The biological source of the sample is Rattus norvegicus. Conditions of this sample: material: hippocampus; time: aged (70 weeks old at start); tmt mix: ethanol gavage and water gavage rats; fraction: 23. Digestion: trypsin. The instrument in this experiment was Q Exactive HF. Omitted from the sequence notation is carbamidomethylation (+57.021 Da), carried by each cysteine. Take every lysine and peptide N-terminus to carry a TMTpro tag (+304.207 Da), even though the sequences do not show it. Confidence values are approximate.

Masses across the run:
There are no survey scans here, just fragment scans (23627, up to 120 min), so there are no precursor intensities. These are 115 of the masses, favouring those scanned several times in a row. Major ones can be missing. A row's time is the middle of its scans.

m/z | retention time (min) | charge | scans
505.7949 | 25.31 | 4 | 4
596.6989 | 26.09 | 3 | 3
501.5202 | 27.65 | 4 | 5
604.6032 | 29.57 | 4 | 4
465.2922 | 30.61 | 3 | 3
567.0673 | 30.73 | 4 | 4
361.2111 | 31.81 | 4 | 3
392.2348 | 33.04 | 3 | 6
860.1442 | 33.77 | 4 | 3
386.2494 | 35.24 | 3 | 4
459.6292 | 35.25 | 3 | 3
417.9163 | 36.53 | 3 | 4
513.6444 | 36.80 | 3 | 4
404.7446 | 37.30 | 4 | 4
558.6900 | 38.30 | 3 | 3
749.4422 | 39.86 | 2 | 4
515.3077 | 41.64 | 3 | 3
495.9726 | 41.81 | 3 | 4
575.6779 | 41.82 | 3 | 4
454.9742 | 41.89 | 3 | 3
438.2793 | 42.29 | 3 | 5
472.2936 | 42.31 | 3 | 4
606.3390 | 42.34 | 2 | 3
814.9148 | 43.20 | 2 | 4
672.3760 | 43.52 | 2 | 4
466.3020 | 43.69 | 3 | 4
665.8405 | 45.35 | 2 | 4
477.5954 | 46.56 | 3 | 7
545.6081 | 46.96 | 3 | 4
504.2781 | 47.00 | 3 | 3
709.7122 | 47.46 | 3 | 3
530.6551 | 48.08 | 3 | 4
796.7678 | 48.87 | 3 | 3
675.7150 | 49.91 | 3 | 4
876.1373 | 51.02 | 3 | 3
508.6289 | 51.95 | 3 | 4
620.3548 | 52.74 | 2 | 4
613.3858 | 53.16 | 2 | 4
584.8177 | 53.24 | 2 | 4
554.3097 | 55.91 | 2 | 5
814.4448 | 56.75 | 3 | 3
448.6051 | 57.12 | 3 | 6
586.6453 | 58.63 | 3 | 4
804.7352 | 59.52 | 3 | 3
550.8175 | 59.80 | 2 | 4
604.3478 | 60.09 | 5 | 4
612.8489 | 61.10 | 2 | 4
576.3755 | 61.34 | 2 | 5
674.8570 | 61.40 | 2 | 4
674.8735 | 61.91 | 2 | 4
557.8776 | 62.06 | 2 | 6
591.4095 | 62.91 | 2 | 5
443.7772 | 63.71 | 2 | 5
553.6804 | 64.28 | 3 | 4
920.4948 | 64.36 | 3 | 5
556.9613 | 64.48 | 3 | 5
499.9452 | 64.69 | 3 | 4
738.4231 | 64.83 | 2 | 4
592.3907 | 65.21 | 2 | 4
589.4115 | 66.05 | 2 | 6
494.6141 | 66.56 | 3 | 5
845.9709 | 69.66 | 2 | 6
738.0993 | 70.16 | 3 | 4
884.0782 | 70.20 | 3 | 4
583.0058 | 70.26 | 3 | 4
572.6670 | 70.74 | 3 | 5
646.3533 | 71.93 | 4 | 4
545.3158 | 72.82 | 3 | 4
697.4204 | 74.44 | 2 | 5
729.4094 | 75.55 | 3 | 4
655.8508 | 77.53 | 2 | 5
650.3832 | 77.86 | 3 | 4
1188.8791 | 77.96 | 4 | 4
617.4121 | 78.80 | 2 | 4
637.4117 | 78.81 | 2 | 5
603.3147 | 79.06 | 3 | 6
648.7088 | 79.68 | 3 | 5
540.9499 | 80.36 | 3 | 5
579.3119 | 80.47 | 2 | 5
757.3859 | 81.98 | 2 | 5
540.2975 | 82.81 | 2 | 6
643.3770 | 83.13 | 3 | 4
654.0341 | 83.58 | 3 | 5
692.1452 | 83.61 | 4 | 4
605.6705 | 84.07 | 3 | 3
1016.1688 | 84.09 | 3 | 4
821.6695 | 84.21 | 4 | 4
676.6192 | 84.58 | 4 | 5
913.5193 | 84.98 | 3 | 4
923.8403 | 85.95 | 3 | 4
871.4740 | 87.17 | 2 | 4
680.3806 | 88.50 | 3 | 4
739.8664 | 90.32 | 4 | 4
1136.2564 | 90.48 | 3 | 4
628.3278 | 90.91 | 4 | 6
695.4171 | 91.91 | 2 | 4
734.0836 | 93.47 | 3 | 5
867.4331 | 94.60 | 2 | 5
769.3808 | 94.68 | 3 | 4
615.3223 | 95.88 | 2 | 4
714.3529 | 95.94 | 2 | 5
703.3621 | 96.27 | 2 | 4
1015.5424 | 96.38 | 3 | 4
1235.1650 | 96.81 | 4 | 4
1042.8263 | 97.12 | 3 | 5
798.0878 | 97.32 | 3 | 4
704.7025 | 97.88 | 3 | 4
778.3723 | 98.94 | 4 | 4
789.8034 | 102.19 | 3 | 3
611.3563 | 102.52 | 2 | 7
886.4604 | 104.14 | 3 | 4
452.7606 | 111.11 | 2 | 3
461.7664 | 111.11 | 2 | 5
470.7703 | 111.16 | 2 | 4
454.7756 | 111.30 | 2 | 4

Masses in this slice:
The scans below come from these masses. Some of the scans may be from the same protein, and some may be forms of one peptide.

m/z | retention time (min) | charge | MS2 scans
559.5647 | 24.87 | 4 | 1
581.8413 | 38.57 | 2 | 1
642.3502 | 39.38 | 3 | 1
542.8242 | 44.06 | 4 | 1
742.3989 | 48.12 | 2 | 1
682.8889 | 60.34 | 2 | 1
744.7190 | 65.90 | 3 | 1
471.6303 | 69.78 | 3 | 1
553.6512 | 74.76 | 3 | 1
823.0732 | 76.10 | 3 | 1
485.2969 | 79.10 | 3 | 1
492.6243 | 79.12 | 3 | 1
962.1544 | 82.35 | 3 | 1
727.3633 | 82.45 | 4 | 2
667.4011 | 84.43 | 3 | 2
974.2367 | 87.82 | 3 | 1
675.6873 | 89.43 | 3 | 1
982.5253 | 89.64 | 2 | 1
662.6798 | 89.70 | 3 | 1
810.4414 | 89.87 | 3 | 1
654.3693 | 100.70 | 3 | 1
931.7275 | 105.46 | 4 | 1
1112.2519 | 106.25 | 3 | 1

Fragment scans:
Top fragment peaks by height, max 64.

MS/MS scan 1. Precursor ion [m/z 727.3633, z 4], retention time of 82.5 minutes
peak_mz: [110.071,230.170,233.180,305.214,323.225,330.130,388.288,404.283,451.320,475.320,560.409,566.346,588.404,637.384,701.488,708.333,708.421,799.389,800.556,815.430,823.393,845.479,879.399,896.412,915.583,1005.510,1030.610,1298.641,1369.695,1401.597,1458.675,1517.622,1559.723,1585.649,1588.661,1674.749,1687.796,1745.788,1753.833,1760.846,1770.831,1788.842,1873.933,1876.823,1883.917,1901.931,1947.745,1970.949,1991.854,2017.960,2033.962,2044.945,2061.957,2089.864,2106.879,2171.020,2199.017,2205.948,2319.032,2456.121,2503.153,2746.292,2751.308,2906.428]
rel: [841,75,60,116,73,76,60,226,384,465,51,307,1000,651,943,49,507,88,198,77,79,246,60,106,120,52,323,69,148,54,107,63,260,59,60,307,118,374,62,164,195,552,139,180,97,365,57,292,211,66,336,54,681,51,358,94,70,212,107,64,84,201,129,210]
Explained peaks: none
Putative peptide: no confident match

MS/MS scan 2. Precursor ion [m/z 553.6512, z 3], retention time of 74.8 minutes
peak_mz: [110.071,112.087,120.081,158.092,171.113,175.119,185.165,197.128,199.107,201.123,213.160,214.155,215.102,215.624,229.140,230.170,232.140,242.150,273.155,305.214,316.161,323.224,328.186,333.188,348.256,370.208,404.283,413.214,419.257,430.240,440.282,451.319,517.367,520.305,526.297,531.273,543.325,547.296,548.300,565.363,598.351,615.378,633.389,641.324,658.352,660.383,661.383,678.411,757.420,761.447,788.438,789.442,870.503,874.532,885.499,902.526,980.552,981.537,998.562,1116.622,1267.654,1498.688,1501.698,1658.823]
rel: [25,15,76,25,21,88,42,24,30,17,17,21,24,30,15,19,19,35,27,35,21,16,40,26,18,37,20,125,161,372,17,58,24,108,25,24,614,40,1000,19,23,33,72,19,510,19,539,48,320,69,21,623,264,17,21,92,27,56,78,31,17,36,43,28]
Explained peaks:
- 175.119: y1
- 232.140: y2
- 333.188: y3
- 430.240: y4
- 215.624: y4++
- 543.325: y5
- 658.352: y6
- 757.420: y7
- 870.503: y8
- 998.562: y9
- 419.257: b1
- 548.300: b2
- 661.383: b3
- 789.442: b4
- 902.526: b5
- 1116.622: b7
- 158.092: y1-NH3
- 316.161: y3-NH3
- 413.214: y4-NH3
- 526.297: y5-NH3
- 641.324: y6-NH3
- 370.208: y7-H2O++
- 980.552: y9-H2O
- 981.537: y9-NH3
- 531.273: b2-NH3
- 885.499: b5-NH3
- 520.305: a2
- 633.389: a3
- 761.447: a4
- 874.532: a5
- 171.113: int(PT-CO)
- 185.165: int(LV-CO)
- 199.107: int(PT)
- 213.160: int(LV)
- 214.155: int(LQ-CO)
- 215.102: int(VD)
- 242.150: int(LQ)
- 328.186: int(LVD)
- 112.087: immonium R-NH3
- 305.214: whole tag
Putative peptide: NELQLVDLPTGR (0.99)
Protein: WD repeat domain 11 (Wdr11, A0A8I6ACB1)

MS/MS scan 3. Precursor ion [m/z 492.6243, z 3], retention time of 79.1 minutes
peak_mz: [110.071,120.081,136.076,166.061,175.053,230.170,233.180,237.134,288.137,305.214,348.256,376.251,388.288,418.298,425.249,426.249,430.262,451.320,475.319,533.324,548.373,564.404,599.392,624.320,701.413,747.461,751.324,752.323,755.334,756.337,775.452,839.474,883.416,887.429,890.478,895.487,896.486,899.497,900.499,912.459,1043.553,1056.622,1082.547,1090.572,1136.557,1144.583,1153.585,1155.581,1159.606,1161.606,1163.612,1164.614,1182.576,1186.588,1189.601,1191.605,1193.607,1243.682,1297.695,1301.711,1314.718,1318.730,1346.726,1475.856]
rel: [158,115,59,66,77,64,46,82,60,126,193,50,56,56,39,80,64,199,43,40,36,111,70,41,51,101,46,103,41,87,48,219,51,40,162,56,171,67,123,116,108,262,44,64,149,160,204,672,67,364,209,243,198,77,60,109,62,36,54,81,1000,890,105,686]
Explained peaks:
- 451.320: y1
- 564.404: y2
- 701.413: y3
- 1056.622: y6
- 533.324: b2
- 775.452: b4
- 912.459: b5
- 747.461: a4
- 1475.856: prec
- 305.214: whole tag
Putative peptide: DLLEDLK + a sodium ion in place of a proton (+21.982 Da) (site open) (0.35); else anything else (0.65)
Protein: Annexin A4 (Anxa4, P55260), if the peptide is right

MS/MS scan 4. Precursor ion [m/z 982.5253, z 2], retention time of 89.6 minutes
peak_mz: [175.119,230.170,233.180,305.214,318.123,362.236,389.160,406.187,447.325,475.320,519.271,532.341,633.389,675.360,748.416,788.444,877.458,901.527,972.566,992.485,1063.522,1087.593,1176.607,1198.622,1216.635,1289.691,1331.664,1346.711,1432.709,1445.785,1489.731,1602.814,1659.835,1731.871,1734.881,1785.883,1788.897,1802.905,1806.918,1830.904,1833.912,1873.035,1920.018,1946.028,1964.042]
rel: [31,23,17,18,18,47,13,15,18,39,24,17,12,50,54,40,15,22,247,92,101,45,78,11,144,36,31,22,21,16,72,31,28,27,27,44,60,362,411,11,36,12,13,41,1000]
Explained peaks:
- 175.119: y1
- 406.187: y3
- 519.271: y4
- 675.360: y6
- 788.444: y7
- 901.527: y8
- 972.566: y9
- 1087.593: y10
- 1216.635: y11
- 1331.664: y12
- 1432.709: y13
- 1489.731: y14
- 1602.814: y15
- 362.236: b1
- 475.320: b2
- 532.341: b3
- 633.389: b4
- 748.416: b5
- 877.458: b6
- 992.485: b7
- 1063.522: b8
- 1176.607: b9
- 1289.691: b10
- 1346.711: b11
- 1445.785: b12
- 318.123: y2-NH3
- 389.160: y3-NH3
- 1198.622: y11-H2O
- 447.325: a2
- 1964.042: prec
- 305.214: whole tag
Putative peptide: GLGTDEDAIIGVLACR (0.99)
Protein: Annexin A4 (Anxa4, P55260)

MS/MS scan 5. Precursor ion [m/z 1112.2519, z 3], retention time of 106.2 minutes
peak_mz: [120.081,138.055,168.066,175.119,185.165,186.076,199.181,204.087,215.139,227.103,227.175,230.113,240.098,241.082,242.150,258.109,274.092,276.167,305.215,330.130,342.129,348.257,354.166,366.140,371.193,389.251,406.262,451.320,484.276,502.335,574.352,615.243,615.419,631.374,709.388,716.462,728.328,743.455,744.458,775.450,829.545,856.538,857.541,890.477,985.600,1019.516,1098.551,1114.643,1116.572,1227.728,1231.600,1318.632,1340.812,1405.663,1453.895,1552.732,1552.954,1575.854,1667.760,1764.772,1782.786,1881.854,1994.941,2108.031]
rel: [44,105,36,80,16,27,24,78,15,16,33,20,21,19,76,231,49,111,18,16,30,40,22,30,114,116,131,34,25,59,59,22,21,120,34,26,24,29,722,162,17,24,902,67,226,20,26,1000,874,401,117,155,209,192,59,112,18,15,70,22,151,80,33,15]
Explained peaks:
- 175.119: y1
- 276.167: y2
- 389.251: y3
- 502.335: y4
- 615.419: y5
- 775.450: y6
- 890.477: y7
- 1019.516: y8
- 1116.572: y9
- 1231.600: y10
- 1318.632: y11
- 1405.663: y12
- 1552.732: y13
- 1667.760: y14
- 1782.786: y15
- 1881.854: y16
- 1994.941: y17
- 2108.031: y18
- 406.262: b1
- 574.352: b3
- 631.374: b4
- 744.458: b5
- 857.541: b6
- 985.600: b7
- 1114.643: b8
- 1227.728: b9
- 1340.812: b10
- 1453.895: b11
- 1552.954: b12
- 1764.772: y15-H2O
- 716.462: a5
- 829.545: a6
- 199.181: int(LI-CO)
- 215.139: int(LT)
- 227.103: int(PE)
- 227.175: int(LI)
- 230.113: int(QE-CO)
- 240.098: int(QE-H2O)
- 242.150: int(IQ)
- 258.109: int(QE)
- 330.130: int(VDD)
- 342.129: int(DPE)
- 371.193: int(IQE)
- 484.276: int(LIQE)
- 615.243: int(PEDCL)
- 728.328: int(PEDCLL)
- 120.081: immonium F
- 305.215: whole tag
Putative peptide: TPAGLIQEIILVDDFSSDPEDCLLLTR (0.99)
Protein: Polypeptide N-acetylgalactosaminyltransferase (Galnt16, F1LQN1)

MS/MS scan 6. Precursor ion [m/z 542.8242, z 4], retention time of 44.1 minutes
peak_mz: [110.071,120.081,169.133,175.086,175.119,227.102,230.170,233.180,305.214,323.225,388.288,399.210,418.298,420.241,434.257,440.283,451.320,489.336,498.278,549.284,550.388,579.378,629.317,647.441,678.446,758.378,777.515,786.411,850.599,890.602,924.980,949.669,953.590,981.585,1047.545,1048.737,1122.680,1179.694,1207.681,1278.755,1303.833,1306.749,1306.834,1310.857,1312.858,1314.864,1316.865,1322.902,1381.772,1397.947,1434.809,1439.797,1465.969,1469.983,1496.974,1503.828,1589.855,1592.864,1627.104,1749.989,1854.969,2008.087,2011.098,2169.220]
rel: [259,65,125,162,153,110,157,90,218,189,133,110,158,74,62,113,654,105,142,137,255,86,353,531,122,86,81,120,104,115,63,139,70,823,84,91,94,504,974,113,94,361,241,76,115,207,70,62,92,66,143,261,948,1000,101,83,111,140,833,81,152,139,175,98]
Explained peaks:
- 451.320: y1
- 550.388: y2
- 647.441: y3
- 434.257: b1
- 549.284: b2
- 981.585: b3
- 1207.681: b5
- 1306.749: b6
- 1434.809: b7
- 1503.828: b8-H2O
- 953.590: a3
- 1179.694: a5
- 1278.755: a6
- 305.214: whole tag
Putative peptide: EDKPEVQSPVK (0.99)
Protein: (E3-independent) E2 ubiquitin-conjugating enzyme (Ube2o, A0A8I6A0W6)

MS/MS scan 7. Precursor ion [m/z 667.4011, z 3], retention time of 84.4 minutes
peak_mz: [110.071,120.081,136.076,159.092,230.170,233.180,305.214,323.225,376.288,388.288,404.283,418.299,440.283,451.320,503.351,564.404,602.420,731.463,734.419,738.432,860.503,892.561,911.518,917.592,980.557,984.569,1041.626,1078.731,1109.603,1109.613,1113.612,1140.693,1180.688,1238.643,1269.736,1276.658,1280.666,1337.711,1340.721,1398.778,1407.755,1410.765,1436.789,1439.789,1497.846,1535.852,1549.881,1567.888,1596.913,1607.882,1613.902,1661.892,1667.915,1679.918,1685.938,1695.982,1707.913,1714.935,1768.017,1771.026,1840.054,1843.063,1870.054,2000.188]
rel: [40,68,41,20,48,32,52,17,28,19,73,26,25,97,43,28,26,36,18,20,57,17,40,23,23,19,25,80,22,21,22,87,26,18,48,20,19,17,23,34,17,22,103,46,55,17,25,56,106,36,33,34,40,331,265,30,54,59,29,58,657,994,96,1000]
Explained peaks:
- 451.320: y1
- 564.404: y2
- 1041.626: y6
- 1140.693: y7
- 1269.736: y8
- 1398.778: y9
- 1497.846: y10
- 1596.913: y11
- 404.283: b1
- 503.351: b2
- 602.420: b3
- 731.463: b4
- 860.503: b5
- 1436.789: b10
- 1549.881: b11
- 376.288: a1
- 2000.188: prec
- 305.214: whole tag
Putative peptide: VVVEEVQVVELK plus a sodium ion in place of a proton (+21.982 Da), site not determined (0.90)
Protein: (E3-independent) E2 ubiquitin-conjugating enzyme (Ube2o, A0A8I6A0W6)

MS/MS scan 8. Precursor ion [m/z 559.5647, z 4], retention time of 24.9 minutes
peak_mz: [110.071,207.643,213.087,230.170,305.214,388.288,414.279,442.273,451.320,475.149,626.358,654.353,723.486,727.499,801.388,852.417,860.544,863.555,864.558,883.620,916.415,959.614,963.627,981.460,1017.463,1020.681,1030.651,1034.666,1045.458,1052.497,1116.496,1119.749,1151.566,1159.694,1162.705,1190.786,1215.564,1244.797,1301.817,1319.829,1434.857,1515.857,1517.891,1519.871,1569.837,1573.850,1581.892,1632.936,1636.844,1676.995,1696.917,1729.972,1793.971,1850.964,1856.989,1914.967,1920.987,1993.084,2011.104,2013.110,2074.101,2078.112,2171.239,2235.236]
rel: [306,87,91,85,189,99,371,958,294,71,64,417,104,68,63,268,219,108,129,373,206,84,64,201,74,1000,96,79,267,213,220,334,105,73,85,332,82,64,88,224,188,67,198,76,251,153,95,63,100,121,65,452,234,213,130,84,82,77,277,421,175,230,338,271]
Explained peaks:
- 451.320: y1
- 883.620: y2
- 1020.681: y3
- 1119.749: y4
- 1190.786: y5
- 1319.829: y6
- 1434.857: y7
- 1581.892: y8
- 1696.917: y9
- 1793.971: y10
- 442.273: b1
- 654.353: b3
- 801.388: b4
- 916.415: b5
- 1045.458: b6
- 1116.496: b7
- 1215.564: b8
- 1301.817: y6-H2O
- 1517.891: y8-CH4SO
- 1729.972: y10-CH4SO
- 852.417: b5-CH4SO
- 981.460: b6-CH4SO
- 1052.497: b7-CH4SO
- 1151.566: b8-CH4SO
- 414.279: a1
- 626.358: a3
- 1017.463: a6
- 2235.236: prec
- 213.087: int(PD)
- 475.149: int(PDM[+15.9949]D)
- 110.071: immonium H
- 305.214: whole tag
Putative peptide: HPDM[+15.9949]DEAVHKK (0.99)
Protein: SH3 and multiple ankyrin repeat domains protein 1 (Shank1, Q9WV48)

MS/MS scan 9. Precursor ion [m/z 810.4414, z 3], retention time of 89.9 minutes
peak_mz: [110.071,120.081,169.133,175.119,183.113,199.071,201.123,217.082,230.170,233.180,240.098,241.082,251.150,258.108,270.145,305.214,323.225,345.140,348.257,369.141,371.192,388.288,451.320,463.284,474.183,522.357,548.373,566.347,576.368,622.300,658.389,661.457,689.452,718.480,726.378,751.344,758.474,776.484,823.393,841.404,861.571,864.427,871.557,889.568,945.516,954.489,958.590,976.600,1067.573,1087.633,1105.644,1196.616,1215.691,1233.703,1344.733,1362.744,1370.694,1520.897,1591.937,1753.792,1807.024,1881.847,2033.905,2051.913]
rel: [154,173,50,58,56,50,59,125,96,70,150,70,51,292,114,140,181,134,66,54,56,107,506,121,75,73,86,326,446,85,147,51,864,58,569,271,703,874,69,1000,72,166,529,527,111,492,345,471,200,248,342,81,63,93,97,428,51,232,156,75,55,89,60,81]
Explained peaks:
- 451.320: y1
- 566.347: y2
- 726.378: y3
- 841.404: y4
- 954.489: y5
- 1067.573: y6
- 1196.616: y7
- 463.284: b2
- 576.368: b3
- 689.452: b4
- 776.484: b5
- 889.568: b6
- 976.600: b7
- 1105.644: b8
- 1233.703: b9
- 1362.744: b10
- 823.393: y4-H2O
- 758.474: b5-H2O
- 871.557: b6-H2O
- 958.590: b7-H2O
- 1087.633: b8-H2O
- 1215.691: b9-H2O
- 1344.733: b10-H2O
- 548.373: a3
- 661.457: a4
- 861.571: a6
- 183.113: int(LS-H2O)
- 199.071: int(SE-H2O)
- 201.123: int(LS)
- 217.082: int(SE)
- 240.098: int(EQ-H2O)
- 258.108: int(EQ)
- 345.140: int(SEQ)
- 371.192: int(QEL)
- 474.183: int(SEQE)
- 305.214: whole tag
Putative peptide: GTLLSLSEQELLDCDK (0.99)
Protein: Cathepsin F (Ctsf, Q499S6)

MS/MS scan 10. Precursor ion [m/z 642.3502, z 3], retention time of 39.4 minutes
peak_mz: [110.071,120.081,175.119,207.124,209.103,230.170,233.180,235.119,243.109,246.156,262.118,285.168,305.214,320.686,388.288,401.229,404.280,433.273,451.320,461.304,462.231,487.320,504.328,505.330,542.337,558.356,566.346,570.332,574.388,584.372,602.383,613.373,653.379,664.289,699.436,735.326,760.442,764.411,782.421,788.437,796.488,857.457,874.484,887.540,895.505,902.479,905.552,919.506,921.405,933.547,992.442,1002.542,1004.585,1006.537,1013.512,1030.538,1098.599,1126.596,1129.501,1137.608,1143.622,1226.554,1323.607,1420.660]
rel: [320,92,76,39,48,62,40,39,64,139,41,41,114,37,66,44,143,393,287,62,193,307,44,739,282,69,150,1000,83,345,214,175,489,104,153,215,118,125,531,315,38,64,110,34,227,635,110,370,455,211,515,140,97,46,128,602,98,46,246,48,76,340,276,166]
Explained peaks:
- 451.320: y1
- 566.346: y2
- 653.379: y3
- 782.421: y4
- 895.505: y5
- 1137.608: y7
- 433.273: b1
- 570.332: b2
- 788.437: b4
- 902.479: b5
- 1030.538: b6
- 1143.622: b7
- 764.411: y4-H2O
- 1006.537: y6-NH3
- 1013.512: b6-NH3
- 1126.596: b7-NH3
- 542.337: a2
- 613.373: a3
- 760.442: a4
- 874.484: a5
- 1002.542: a6
- 209.103: int(HA)
- 243.109: int(NQ)
- 262.118: int(FN)
- 110.071: immonium H
- 120.081: immonium F
- 305.214: whole tag
Putative peptide: QHAFNQLESDK (0.99)
Protein: Polypeptide N-acetylgalactosaminyltransferase (Galnt16, F1LQN1)
Probable co-eluting peptide: VTPPPHAWASDSEAR (3+), giving y1 175.119, y2 246.156, y4 462.231, b2 505.330, b3 602.383, y6 664.289, b4 699.436, y7 735.326, b5 796.488, y8 921.405, b6 933.547, y9 992.442, b7 1004.585, y10 1129.501, y11 1226.554, y12 1323.607, y13 1420.660

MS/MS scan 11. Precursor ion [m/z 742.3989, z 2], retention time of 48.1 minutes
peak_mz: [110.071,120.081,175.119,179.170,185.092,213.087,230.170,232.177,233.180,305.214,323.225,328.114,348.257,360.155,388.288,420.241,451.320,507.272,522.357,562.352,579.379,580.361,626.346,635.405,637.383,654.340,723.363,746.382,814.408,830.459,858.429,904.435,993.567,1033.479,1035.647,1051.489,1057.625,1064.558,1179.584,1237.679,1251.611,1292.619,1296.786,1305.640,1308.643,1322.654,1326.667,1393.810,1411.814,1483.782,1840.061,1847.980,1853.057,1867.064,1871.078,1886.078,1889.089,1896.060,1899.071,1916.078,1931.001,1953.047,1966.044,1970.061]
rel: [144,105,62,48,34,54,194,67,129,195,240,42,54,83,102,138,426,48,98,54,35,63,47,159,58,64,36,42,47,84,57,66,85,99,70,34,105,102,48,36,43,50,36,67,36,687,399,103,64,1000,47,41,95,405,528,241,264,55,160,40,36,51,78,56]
Explained peaks:
- 451.320: y1
- 580.361: y2
- 830.459: y4
- 1064.558: y6
- 420.241: b1
- 507.272: b2
- 654.340: b3
- 904.435: b5
- 1033.479: b6
- 562.352: y2-H2O
- 723.363: b4-H2O
- 626.346: a3
- 1483.782: prec
- 120.081: immonium F
- 305.214: whole tag
Putative peptide: DSFSYEK (0.95)
Protein: Attractin-like protein 1 (Atrnl1, A0A8I5Y1Z3)

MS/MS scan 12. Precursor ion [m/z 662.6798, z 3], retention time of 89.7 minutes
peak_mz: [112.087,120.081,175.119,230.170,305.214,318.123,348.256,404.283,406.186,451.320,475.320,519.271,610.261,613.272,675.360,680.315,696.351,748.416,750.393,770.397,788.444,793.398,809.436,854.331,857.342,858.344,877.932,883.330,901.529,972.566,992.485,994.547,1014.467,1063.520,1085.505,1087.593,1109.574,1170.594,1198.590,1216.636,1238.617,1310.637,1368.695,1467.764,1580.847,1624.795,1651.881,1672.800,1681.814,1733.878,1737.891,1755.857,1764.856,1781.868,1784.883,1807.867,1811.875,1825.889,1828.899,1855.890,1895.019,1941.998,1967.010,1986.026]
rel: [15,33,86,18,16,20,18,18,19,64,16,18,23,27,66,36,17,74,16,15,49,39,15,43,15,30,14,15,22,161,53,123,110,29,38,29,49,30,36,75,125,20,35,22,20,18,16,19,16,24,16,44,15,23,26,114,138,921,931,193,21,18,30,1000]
Against scan 4, this peptide measures about 21.98 Da heavier. Recurring here: that scan's b5, y1, y3, y4, y6, y7, y8 and y9. Moved by the same mass: that scan's b7 to 1014.467, b8 to 1085.505, b9 to 1198.590, b11 to 1368.695, b12 to 1467.764.
Explained peaks:
- 175.119: y1
- 406.186: y3
- 519.271: y4
- 675.360: y6
- 788.444: y7
- 901.529: y8
- 972.566: y9
- 1109.574: y10
- 1238.617: y11
- 1624.795: y15
- 475.320: b2
- 748.416: b5
- 1014.467: b7
- 1085.505: b8
- 1198.590: b9
- 1368.695: b11
- 1467.764: b12
- 1580.847: b13
- 1651.881: b14
- 318.123: y2-NH3
- 1170.594: a9
- 1986.026: prec
- 112.087: immonium R-NH3
- 305.214: whole tag
Putative peptide: GLGTDEDAIIGVLACR with a sodium ion in place of a proton (+21.982 Da); the site is not settled (0.90)
Protein: Annexin A4 (Anxa4, P55260)

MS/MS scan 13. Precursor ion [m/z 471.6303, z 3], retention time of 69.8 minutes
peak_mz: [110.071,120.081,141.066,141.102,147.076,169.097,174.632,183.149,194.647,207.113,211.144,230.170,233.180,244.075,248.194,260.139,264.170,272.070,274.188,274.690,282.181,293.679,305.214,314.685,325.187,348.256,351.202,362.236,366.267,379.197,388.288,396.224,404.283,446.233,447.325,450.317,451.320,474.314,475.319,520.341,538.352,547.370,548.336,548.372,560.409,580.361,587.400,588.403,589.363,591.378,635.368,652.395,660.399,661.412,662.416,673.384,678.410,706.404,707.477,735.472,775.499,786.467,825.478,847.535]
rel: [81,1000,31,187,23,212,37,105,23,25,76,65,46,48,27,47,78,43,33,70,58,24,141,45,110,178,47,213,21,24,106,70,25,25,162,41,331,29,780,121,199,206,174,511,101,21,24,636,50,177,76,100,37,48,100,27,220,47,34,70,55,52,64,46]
Explained peaks:
- 451.320: y1
- 520.341: y2
- 591.378: y3
- 678.410: y4
- 825.478: y5
- 362.236: b1
- 475.319: b2
- 588.403: b3
- 735.472: b4
- 660.399: y4-H2O
- 447.325: a2
- 560.409: a3
- 707.477: a4
- 141.066: int(AS[-18.0106])
- 120.081: immonium F
- 305.214: whole tag
Putative peptide: GLLFSAS[-18.0106]K (0.65); else GLLFS[-18.0106]ASK (0.15); else anything else (0.20)
The peaks do not settle the modification site.
Protein: SEC14-like protein 2 (Sec14l2, Q99MS0)

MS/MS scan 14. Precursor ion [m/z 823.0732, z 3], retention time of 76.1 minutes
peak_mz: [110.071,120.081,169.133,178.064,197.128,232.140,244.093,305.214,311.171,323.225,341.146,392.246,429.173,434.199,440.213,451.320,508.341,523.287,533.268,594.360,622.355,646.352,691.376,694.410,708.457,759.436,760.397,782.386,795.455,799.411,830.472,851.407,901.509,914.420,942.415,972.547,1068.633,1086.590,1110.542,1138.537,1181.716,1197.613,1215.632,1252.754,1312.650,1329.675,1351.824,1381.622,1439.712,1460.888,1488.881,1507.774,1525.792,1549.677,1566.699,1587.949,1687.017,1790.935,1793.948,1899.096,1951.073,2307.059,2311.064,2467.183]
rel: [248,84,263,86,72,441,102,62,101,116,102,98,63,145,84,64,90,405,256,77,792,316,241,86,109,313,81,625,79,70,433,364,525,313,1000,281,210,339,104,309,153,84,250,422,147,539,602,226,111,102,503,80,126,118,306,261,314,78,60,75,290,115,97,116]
Explained peaks:
- 232.140: y2
- 434.199: y4
- 533.268: y5
- 646.352: y6
- 759.436: y7
- 830.472: y8
- 901.509: y9
- 972.547: y10
- 1086.590: y11
- 1215.632: y12
- 1329.675: y13
- 1525.792: y15
- 392.246: b1
- 523.287: b2
- 622.355: b3
- 782.386: b4
- 942.415: b5
- 1138.537: b7
- 1381.622: b9
- 1566.699: b11
- 1197.613: y12-H2O
- 1312.650: y13-NH3
- 1507.774: y15-H2O
- 914.420: y17-H2O++
- 1549.677: b11-NH3
- 594.360: a3
- 1110.542: a7
- 169.133: int(PV-CO)
- 197.128: int(PV)
- 244.093: int(NE)
- 311.171: int(PVN)
- 429.173: int(NENA)
- 440.213: int(PVNE)
- 305.214: whole tag
Putative peptide: SMVCCPVNENAAALIVSDGR (0.99)
Protein: WD repeat domain 11 (Wdr11, A0A8I6ACB1)

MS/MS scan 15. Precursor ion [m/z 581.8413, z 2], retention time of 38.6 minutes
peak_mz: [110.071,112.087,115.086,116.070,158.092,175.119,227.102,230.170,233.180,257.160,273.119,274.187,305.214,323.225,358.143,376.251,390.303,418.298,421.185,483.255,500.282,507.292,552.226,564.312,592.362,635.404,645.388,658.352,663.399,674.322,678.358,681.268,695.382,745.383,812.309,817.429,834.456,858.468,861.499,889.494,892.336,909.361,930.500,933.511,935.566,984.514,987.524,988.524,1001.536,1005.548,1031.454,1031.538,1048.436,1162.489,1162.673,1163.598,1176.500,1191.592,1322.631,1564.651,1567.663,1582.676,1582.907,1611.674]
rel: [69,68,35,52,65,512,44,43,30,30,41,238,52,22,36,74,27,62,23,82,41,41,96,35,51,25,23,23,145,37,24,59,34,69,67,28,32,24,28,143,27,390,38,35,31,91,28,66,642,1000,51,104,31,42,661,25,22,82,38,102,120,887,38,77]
Explained peaks:
- 175.119: y1
- 274.187: y2
- 500.282: y4
- 658.352: y6
- 745.383: y7
- 418.298: b1
- 592.362: b3
- 663.399: b4
- 889.494: b6
- 158.092: y1-NH3
- 257.160: y2-NH3
- 483.255: y4-NH3
- 645.388: b4-H2O
- 390.303: a1
- 635.404: a4
- 861.499: a6
- 1162.673: prec
- 112.087: immonium R-NH3
- 305.214: whole tag
Putative peptide: LSSAPEVR (0.99)
Protein: Protein phosphatase 1H (Ppm1h, Q5M821)

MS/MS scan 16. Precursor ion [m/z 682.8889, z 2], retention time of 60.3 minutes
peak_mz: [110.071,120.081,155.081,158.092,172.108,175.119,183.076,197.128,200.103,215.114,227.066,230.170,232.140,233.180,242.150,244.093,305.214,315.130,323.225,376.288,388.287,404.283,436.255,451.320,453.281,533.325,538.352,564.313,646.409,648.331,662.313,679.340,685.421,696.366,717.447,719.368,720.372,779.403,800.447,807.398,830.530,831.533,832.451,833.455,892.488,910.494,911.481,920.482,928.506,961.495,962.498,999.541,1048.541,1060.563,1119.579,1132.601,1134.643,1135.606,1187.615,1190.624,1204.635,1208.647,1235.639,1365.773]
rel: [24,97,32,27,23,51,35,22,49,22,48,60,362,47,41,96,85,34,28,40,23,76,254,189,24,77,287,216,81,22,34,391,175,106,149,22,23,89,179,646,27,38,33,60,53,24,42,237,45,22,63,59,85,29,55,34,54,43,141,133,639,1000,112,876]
Explained peaks:
- 175.119: y1
- 232.140: y2
- 648.331: y6
- 719.368: y7
- 832.451: y8
- 961.495: y9
- 404.283: b1
- 533.325: b2
- 646.409: b3
- 717.447: b4
- 830.530: b5
- 158.092: y1-NH3
- 215.114: y2-NH3
- 376.288: a1
- 305.214: whole tag
Putative peptide: VELALTSDGR (0.90)
Protein: Large ribosomal subunit protein mL42 (Mrpl42, P0C2B9)
Probable co-eluting peptide: MQDQLQAQDFSK (3+), giving y1 451.320, y2 538.352, b2 564.313, b3 679.340, y3 685.421, y4 800.447, b4 807.398, b5 920.482, y5 928.506, y6 999.541, b6 1048.541, b7 1119.579

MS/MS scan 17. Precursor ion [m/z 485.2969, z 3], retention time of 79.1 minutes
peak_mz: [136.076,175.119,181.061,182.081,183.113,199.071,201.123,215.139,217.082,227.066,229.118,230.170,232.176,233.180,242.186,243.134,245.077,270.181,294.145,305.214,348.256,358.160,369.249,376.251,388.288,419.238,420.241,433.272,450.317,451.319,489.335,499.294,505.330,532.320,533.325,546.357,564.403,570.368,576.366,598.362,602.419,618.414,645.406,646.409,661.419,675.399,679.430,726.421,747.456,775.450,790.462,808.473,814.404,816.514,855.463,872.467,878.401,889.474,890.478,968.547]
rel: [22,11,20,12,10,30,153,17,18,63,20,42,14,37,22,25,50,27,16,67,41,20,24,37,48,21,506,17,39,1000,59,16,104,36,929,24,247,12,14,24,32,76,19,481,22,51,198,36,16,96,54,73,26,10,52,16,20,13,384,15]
Explained peaks:
- 451.319: y1
- 564.403: y2
- 679.430: y3
- 808.473: y4
- 420.241: b1
- 533.325: b2
- 646.409: b3
- 775.450: b4
- 890.478: b5
- 661.419: y3-H2O
- 790.462: y4-H2O
- 872.467: b5-H2O
- 505.330: a2
- 618.414: a3
- 747.456: a4
- 201.123: int(DL-CO)
- 215.139: int(LE-CO)
- 217.082: int(ED-CO)
- 227.066: int(ED-H2O)
- 229.118: int(DL)
- 243.134: int(LE)
- 245.077: int(ED)
- 358.160: int(LED)
- 305.214: whole tag
Putative peptide: DLLEDLK (0.90); else DLIEDLK (0.10)
The sequence fits with Ile and with Leu.
Protein: Annexin A4 (Anxa4, P55260)

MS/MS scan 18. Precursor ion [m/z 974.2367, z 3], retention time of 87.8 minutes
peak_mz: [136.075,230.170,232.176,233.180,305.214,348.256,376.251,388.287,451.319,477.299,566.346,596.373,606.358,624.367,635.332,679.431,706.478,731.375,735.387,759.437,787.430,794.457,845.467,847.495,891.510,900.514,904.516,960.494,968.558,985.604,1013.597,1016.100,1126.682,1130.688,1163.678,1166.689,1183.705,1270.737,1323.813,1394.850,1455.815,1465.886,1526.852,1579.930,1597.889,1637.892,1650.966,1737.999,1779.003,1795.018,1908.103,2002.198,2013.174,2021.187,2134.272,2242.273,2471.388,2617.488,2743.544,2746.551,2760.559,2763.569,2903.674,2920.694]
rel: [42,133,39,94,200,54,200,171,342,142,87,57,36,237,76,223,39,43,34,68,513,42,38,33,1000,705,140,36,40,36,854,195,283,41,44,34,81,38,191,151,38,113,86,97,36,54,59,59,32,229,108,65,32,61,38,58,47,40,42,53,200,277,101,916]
Explained peaks:
- 451.319: y1
- 566.346: y2
- 679.431: y3
- 794.457: y4
- 891.510: y5
- 1323.813: y6
- 1394.850: y7
- 1465.886: y8
- 1579.930: y9
- 1650.966: y10
- 1737.999: y11
- 1795.018: y12
- 1908.103: y13
- 2021.187: y14
- 2134.272: y15
- 376.251: b1
- 477.299: b2
- 624.367: b3
- 787.430: b4
- 900.514: b5
- 1013.597: b6
- 1126.682: b7
- 1183.705: b8
- 1270.737: b9
- 1455.815: b11
- 1526.852: b12
- 1597.889: b13
- 2242.273: b16
- 606.358: b3-H2O
- 2013.174: b14-NH3
- 348.256: a1
- 596.373: a3
- 759.437: a4
- 985.604: a6
- 968.558: prec-NH3+++
- 2920.694: prec
- 136.075: immonium Y
- 305.214: whole tag
Putative peptide: ATFYLLIGSANAAKPDLDK (0.99)
Protein: Mitochondrial import receptor subunit TOM70 (Tomm70, Q75Q39)

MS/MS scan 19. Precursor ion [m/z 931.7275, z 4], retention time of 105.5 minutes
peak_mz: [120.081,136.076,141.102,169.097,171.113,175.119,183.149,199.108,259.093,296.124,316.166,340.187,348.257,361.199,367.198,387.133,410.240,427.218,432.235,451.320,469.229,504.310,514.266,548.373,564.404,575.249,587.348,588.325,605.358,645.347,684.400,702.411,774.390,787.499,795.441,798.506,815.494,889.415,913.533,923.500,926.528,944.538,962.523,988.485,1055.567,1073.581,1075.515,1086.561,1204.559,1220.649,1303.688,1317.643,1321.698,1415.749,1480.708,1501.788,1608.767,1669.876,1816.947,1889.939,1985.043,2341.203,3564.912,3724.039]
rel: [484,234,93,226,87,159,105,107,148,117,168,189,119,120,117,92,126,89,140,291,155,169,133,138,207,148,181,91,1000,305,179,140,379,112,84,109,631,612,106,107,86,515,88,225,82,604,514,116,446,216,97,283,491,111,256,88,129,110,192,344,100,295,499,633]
Explained peaks:
- 175.119: y1
- 361.199: y2
- 432.235: y3
- 588.325: y5
- 645.347: y6
- 774.390: y7
- 889.415: y8
- 988.485: y9
- 1075.515: y10
- 1204.559: y11
- 1317.643: y12
- 1480.708: y13
- 1608.767: y14
- 1889.939: y17
- 504.310: b2
- 605.358: b3
- 702.411: b4
- 815.494: b5
- 944.538: b6
- 1073.581: b7
- 1220.649: b8
- 1321.698: b9
- 587.348: b3-H2O
- 684.400: b4-H2O
- 926.528: b6-H2O
- 1055.567: b7-H2O
- 1303.688: b9-H2O
- 1501.788: b11-H2O
- 1669.876: b13-H2O
- 1816.947: b14-H2O
- 1985.043: b16-H2O
- 348.257: a1
- 787.499: a5
- 141.102: int(PA-CO)
- 169.097: int(PA)
- 171.113: int(VA)
- 199.108: int(TP)
- 259.093: int(EE)
- 316.166: int(PAF)
- 340.187: int(PIE)
- 367.198: int(PTPA)
- 410.240: int(PALQ)
- 469.229: int(PIEE)
- 514.266: int(PTPAF)
- 120.081: immonium F
- 136.076: immonium Y
Putative peptide: AQTPIEEFTPTPAFPALQYLESVDEGGVAWR (0.99)
Protein: SH3 and multiple ankyrin repeat domains protein 1 (Shank1, Q9WV48)

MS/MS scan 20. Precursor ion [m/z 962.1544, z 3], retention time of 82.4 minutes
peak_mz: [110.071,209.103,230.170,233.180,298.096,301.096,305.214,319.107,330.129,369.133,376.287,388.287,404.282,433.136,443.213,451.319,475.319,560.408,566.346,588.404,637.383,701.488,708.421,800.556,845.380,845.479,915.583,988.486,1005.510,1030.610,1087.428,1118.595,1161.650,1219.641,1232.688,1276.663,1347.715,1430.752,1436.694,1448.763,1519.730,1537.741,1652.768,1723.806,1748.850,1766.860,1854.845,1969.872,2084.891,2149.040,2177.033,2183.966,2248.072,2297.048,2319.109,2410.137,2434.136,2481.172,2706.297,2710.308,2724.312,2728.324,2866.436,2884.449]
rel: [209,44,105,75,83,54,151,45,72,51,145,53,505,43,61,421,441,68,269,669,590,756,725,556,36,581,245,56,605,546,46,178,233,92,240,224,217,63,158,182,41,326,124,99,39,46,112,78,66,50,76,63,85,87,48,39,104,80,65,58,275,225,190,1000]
Explained peaks:
- 451.319: y1
- 566.346: y2
- 637.383: y3
- 708.421: y4
- 845.479: y5
- 1005.510: y6
- 1118.595: y7
- 1219.641: y8
- 1276.663: y9
- 1436.694: y10
- 1537.741: y11
- 1652.768: y12
- 1723.806: y13
- 1854.845: y14
- 1969.872: y15
- 2084.891: y16
- 2183.966: y17
- 2297.048: y18
- 2410.137: y19
- 2481.172: y20
- 404.282: b1
- 475.319: b2
- 588.404: b3
- 701.488: b4
- 800.556: b5
- 915.583: b6
- 1030.610: b7
- 1161.650: b8
- 1232.688: b9
- 1347.715: b10
- 1448.763: b11
- 1766.860: b14
- 2177.033: b17
- 2248.072: b18
- 2319.109: b19
- 2434.136: b20
- 988.486: y6-NH3
- 1519.730: y11-H2O
- 1430.752: b11-H2O
- 1748.850: b14-H2O
- 376.287: a1
- 560.408: a3
- 2149.040: a17
- 2884.449: prec
- 209.103: int(HA)
- 298.096: int(CH)
- 301.096: int(TCG-H2O)
- 319.107: int(TCG)
- 330.129: int(VDD)
- 369.133: int(CHA)
- 433.136: int(DDMA)
- 443.213: int(LVDD)
- 110.071: immonium H
- 305.214: whole tag
Putative peptide: VAILVDDMADTCGTICHAADK (0.99)
Protein: Ribose-phosphate pyrophosphokinase 1 (Prps1, P60892) (or a close relative)

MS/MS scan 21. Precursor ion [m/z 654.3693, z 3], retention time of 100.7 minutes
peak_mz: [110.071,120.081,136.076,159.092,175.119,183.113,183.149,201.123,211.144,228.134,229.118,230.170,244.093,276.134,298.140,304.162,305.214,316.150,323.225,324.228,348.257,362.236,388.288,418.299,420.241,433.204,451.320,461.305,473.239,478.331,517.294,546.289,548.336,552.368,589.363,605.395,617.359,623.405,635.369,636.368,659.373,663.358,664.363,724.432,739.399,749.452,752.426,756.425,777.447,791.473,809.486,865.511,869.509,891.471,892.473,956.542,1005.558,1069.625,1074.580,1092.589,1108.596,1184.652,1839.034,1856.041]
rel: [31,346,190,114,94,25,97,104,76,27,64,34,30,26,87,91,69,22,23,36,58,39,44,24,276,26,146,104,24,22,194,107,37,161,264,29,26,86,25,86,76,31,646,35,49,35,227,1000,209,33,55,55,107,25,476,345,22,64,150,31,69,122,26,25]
Explained peaks:
- 175.119: y1
- 304.162: y2
- 433.204: y3
- 546.289: y4
- 659.373: y5
- 756.425: y6
- 869.509: y7
- 956.542: y8
- 1069.625: y9
- 1184.652: y10
- 420.241: b1
- 517.294: b2
- 664.363: b3
- 777.447: b4
- 892.473: b5
- 1005.558: b6
- 1092.589: b7
- 739.399: y6-NH3
- 1074.580: b7-H2O
- 636.368: a3
- 749.452: a4
- 183.113: int(IS-H2O)
- 183.149: int(LP-CO)
- 201.123: int(IS)
- 211.144: int(LP)
- 229.118: int(ID)
- 298.140: int(DIS-H2O)
- 316.150: int(DIS)
- 324.228: int(LPI)
- 473.239: int(PFID)
- 120.081: immonium F
- 305.214: whole tag
Putative peptide: DPFIDISLPIIEER (0.99)
Protein: Ubiquitin carboxyl-terminal hydrolase (Usp45, A0A0G2K4S7)

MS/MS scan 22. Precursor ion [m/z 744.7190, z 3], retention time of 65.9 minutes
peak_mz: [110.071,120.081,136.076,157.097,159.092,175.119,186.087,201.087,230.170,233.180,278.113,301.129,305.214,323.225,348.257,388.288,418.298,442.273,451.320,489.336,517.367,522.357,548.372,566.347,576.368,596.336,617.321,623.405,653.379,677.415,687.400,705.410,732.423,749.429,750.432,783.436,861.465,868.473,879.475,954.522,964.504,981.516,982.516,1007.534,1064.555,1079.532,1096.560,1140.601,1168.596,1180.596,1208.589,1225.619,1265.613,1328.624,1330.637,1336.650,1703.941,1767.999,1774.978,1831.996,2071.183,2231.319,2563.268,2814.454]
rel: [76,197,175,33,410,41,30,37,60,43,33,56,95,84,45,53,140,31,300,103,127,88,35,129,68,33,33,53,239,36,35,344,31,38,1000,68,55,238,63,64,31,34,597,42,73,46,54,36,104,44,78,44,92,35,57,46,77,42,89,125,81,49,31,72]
Explained peaks:
- 451.320: y1
- 566.347: y2
- 653.379: y3
- 750.432: y4
- 879.475: y5
- 1007.534: y7
- 1064.555: y8
- 418.298: b1
- 489.336: b2
- 576.368: b3
- 705.410: b4
- 868.473: b5
- 982.516: b6
- 1168.596: b7
- 1225.619: b8
- 732.423: y4-H2O
- 861.465: y5-H2O
- 687.400: b4-H2O
- 964.504: b6-H2O
- 1208.589: b8-NH3
- 1265.613: b9-NH3
- 1336.650: b10-NH3
- 548.372: a3
- 677.415: a4
- 954.522: a6
- 1140.601: a7
- 186.087: int(GGA)
- 201.087: int(AE)
- 278.113: int(YN)
- 301.129: int(NW)
- 136.076: immonium Y
- 159.092: immonium W
- 305.214: whole tag
Putative peptide: LASEYNWGGAEPSDK (0.99)
Protein: N-terminal kinase-like protein (Scyl1, Q5M9F8)

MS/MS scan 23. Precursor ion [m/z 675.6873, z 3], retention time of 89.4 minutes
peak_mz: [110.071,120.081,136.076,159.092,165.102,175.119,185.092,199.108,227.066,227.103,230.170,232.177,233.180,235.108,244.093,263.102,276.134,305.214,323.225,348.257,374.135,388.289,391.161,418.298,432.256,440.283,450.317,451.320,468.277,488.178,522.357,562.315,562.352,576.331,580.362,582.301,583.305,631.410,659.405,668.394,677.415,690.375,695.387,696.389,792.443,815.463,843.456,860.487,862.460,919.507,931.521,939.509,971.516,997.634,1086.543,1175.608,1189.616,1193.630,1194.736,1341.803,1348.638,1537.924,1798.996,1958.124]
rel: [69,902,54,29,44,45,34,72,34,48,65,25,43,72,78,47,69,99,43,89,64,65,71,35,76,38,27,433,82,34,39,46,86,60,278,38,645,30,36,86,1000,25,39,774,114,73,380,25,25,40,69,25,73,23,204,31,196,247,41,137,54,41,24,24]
Explained peaks:
- 451.320: y1
- 580.362: y2
- 677.415: y3
- 792.443: y4
- 939.509: y5
- 468.277: b1
- 583.305: b2
- 696.389: b3
- 843.456: b4
- 971.516: b5
- 1086.543: b6
- 1348.638: b8
- 562.352: y2-H2O
- 659.405: y3-H2O
- 440.283: a1
- 668.394: a3
- 815.463: a4
- 199.108: int(PE-CO)
- 227.103: int(PE)
- 235.108: int(DF-CO)
- 244.093: int(QD)
- 263.102: int(DF)
- 276.134: int(FQ)
- 391.161: int(FQD)
- 120.081: immonium F
- 136.076: immonium Y
- 305.214: whole tag
Putative peptide: YDIFQDFDPEK (0.99)
Protein: Cytoplasmic dynein 2 light intermediate chain 1 (Dync2li1, Q6AY43)

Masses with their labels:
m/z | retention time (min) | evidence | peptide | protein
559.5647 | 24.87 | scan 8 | HPDM[+15.9949]DEAVHKK | Shank1
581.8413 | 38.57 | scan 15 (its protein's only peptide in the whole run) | LSSAPEVR | Ppm1h (rests on one peptide)
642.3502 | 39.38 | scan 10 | QHAFNQLESDK | Galnt16
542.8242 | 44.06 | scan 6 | EDKPEVQSPVK | Ube2o
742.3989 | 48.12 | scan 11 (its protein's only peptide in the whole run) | DSFSYEK | Atrnl1 (rests on one peptide)
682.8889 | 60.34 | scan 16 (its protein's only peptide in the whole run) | VELALTSDGR | Mrpl42 (rests on one peptide)
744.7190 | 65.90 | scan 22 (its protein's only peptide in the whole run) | LASEYNWGGAEPSDK | Scyl1 (rests on one peptide)
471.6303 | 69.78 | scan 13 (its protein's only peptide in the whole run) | GLLFSAS[-18.0106]K (site uncertain) | Sec14l2 (rests on one peptide)
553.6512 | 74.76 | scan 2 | NELQLVDLPTGR | Wdr11
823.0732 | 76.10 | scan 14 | SMVCCPVNENAAALIVSDGR | Wdr11
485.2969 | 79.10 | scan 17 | DLLEDLK | Anxa4
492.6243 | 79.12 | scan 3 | DLLEDLK with a sodium ion in place of a proton (+21.982 Da); the site is not settled (only a guess) | Anxa4, if the peptide is right
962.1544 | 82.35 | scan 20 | VAILVDDMADTCGTICHAADK | Prps1 (or a close relative)
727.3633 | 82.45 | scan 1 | not assigned | -
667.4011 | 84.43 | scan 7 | VVVEEVQVVELK plus a sodium ion in place of a proton (+21.982 Da), site not determined | Ube2o
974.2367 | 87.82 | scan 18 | ATFYLLIGSANAAKPDLDK | Tomm70
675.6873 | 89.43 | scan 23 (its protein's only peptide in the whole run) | YDIFQDFDPEK | Dync2li1 (rests on one peptide)
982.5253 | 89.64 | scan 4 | GLGTDEDAIIGVLACR | Anxa4
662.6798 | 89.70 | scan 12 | GLGTDEDAIIGVLACR, carrying a sodium ion in place of a proton (+21.982 Da) at an undetermined site | Anxa4
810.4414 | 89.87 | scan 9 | GTLLSLSEQELLDCDK | Ctsf
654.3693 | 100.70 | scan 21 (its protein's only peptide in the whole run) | DPFIDISLPIIEER | Usp45 (rests on one peptide)
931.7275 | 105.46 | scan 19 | AQTPIEEFTPTPAFPALQYLESVDEGGVAWR | Shank1
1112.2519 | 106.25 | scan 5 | TPAGLIQEIILVDDFSSDPEDCLLLTR | Galnt16

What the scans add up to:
- Scans 2 and 14: 2 peptides of WD repeat domain 11 (Wdr11, A0A8I6ACB1). These scans cover residues 360-379 and 545-556 of its 1224 residues.
- Scans 4, 12 and 17: 2 peptides of Annexin A4 (Anxa4, P55260). These scans cover residues 29-44 and 63-69 of its 319 residues. Scan 3 may belong here too.
- Scans 5 and 10: 2 peptides of Polypeptide N-acetylgalactosaminyltransferase (Galnt16, F1LQN1). These scans cover residues 88-98 and 150-176 of its 558 residues.
- Scans 6 and 7: 2 peptides of (E3-independent) E2 ubiquitin-conjugating enzyme (Ube2o, A0A8I6A0W6). These scans cover residues 292-303 and 889-899 of its 1291 residues.
- Scans 8 and 19: 2 peptides of SH3 and multiple ankyrin repeat domains protein 1 (Shank1, Q9WV48). These scans cover residues 683-713 and 759-769 of its 2167 residues.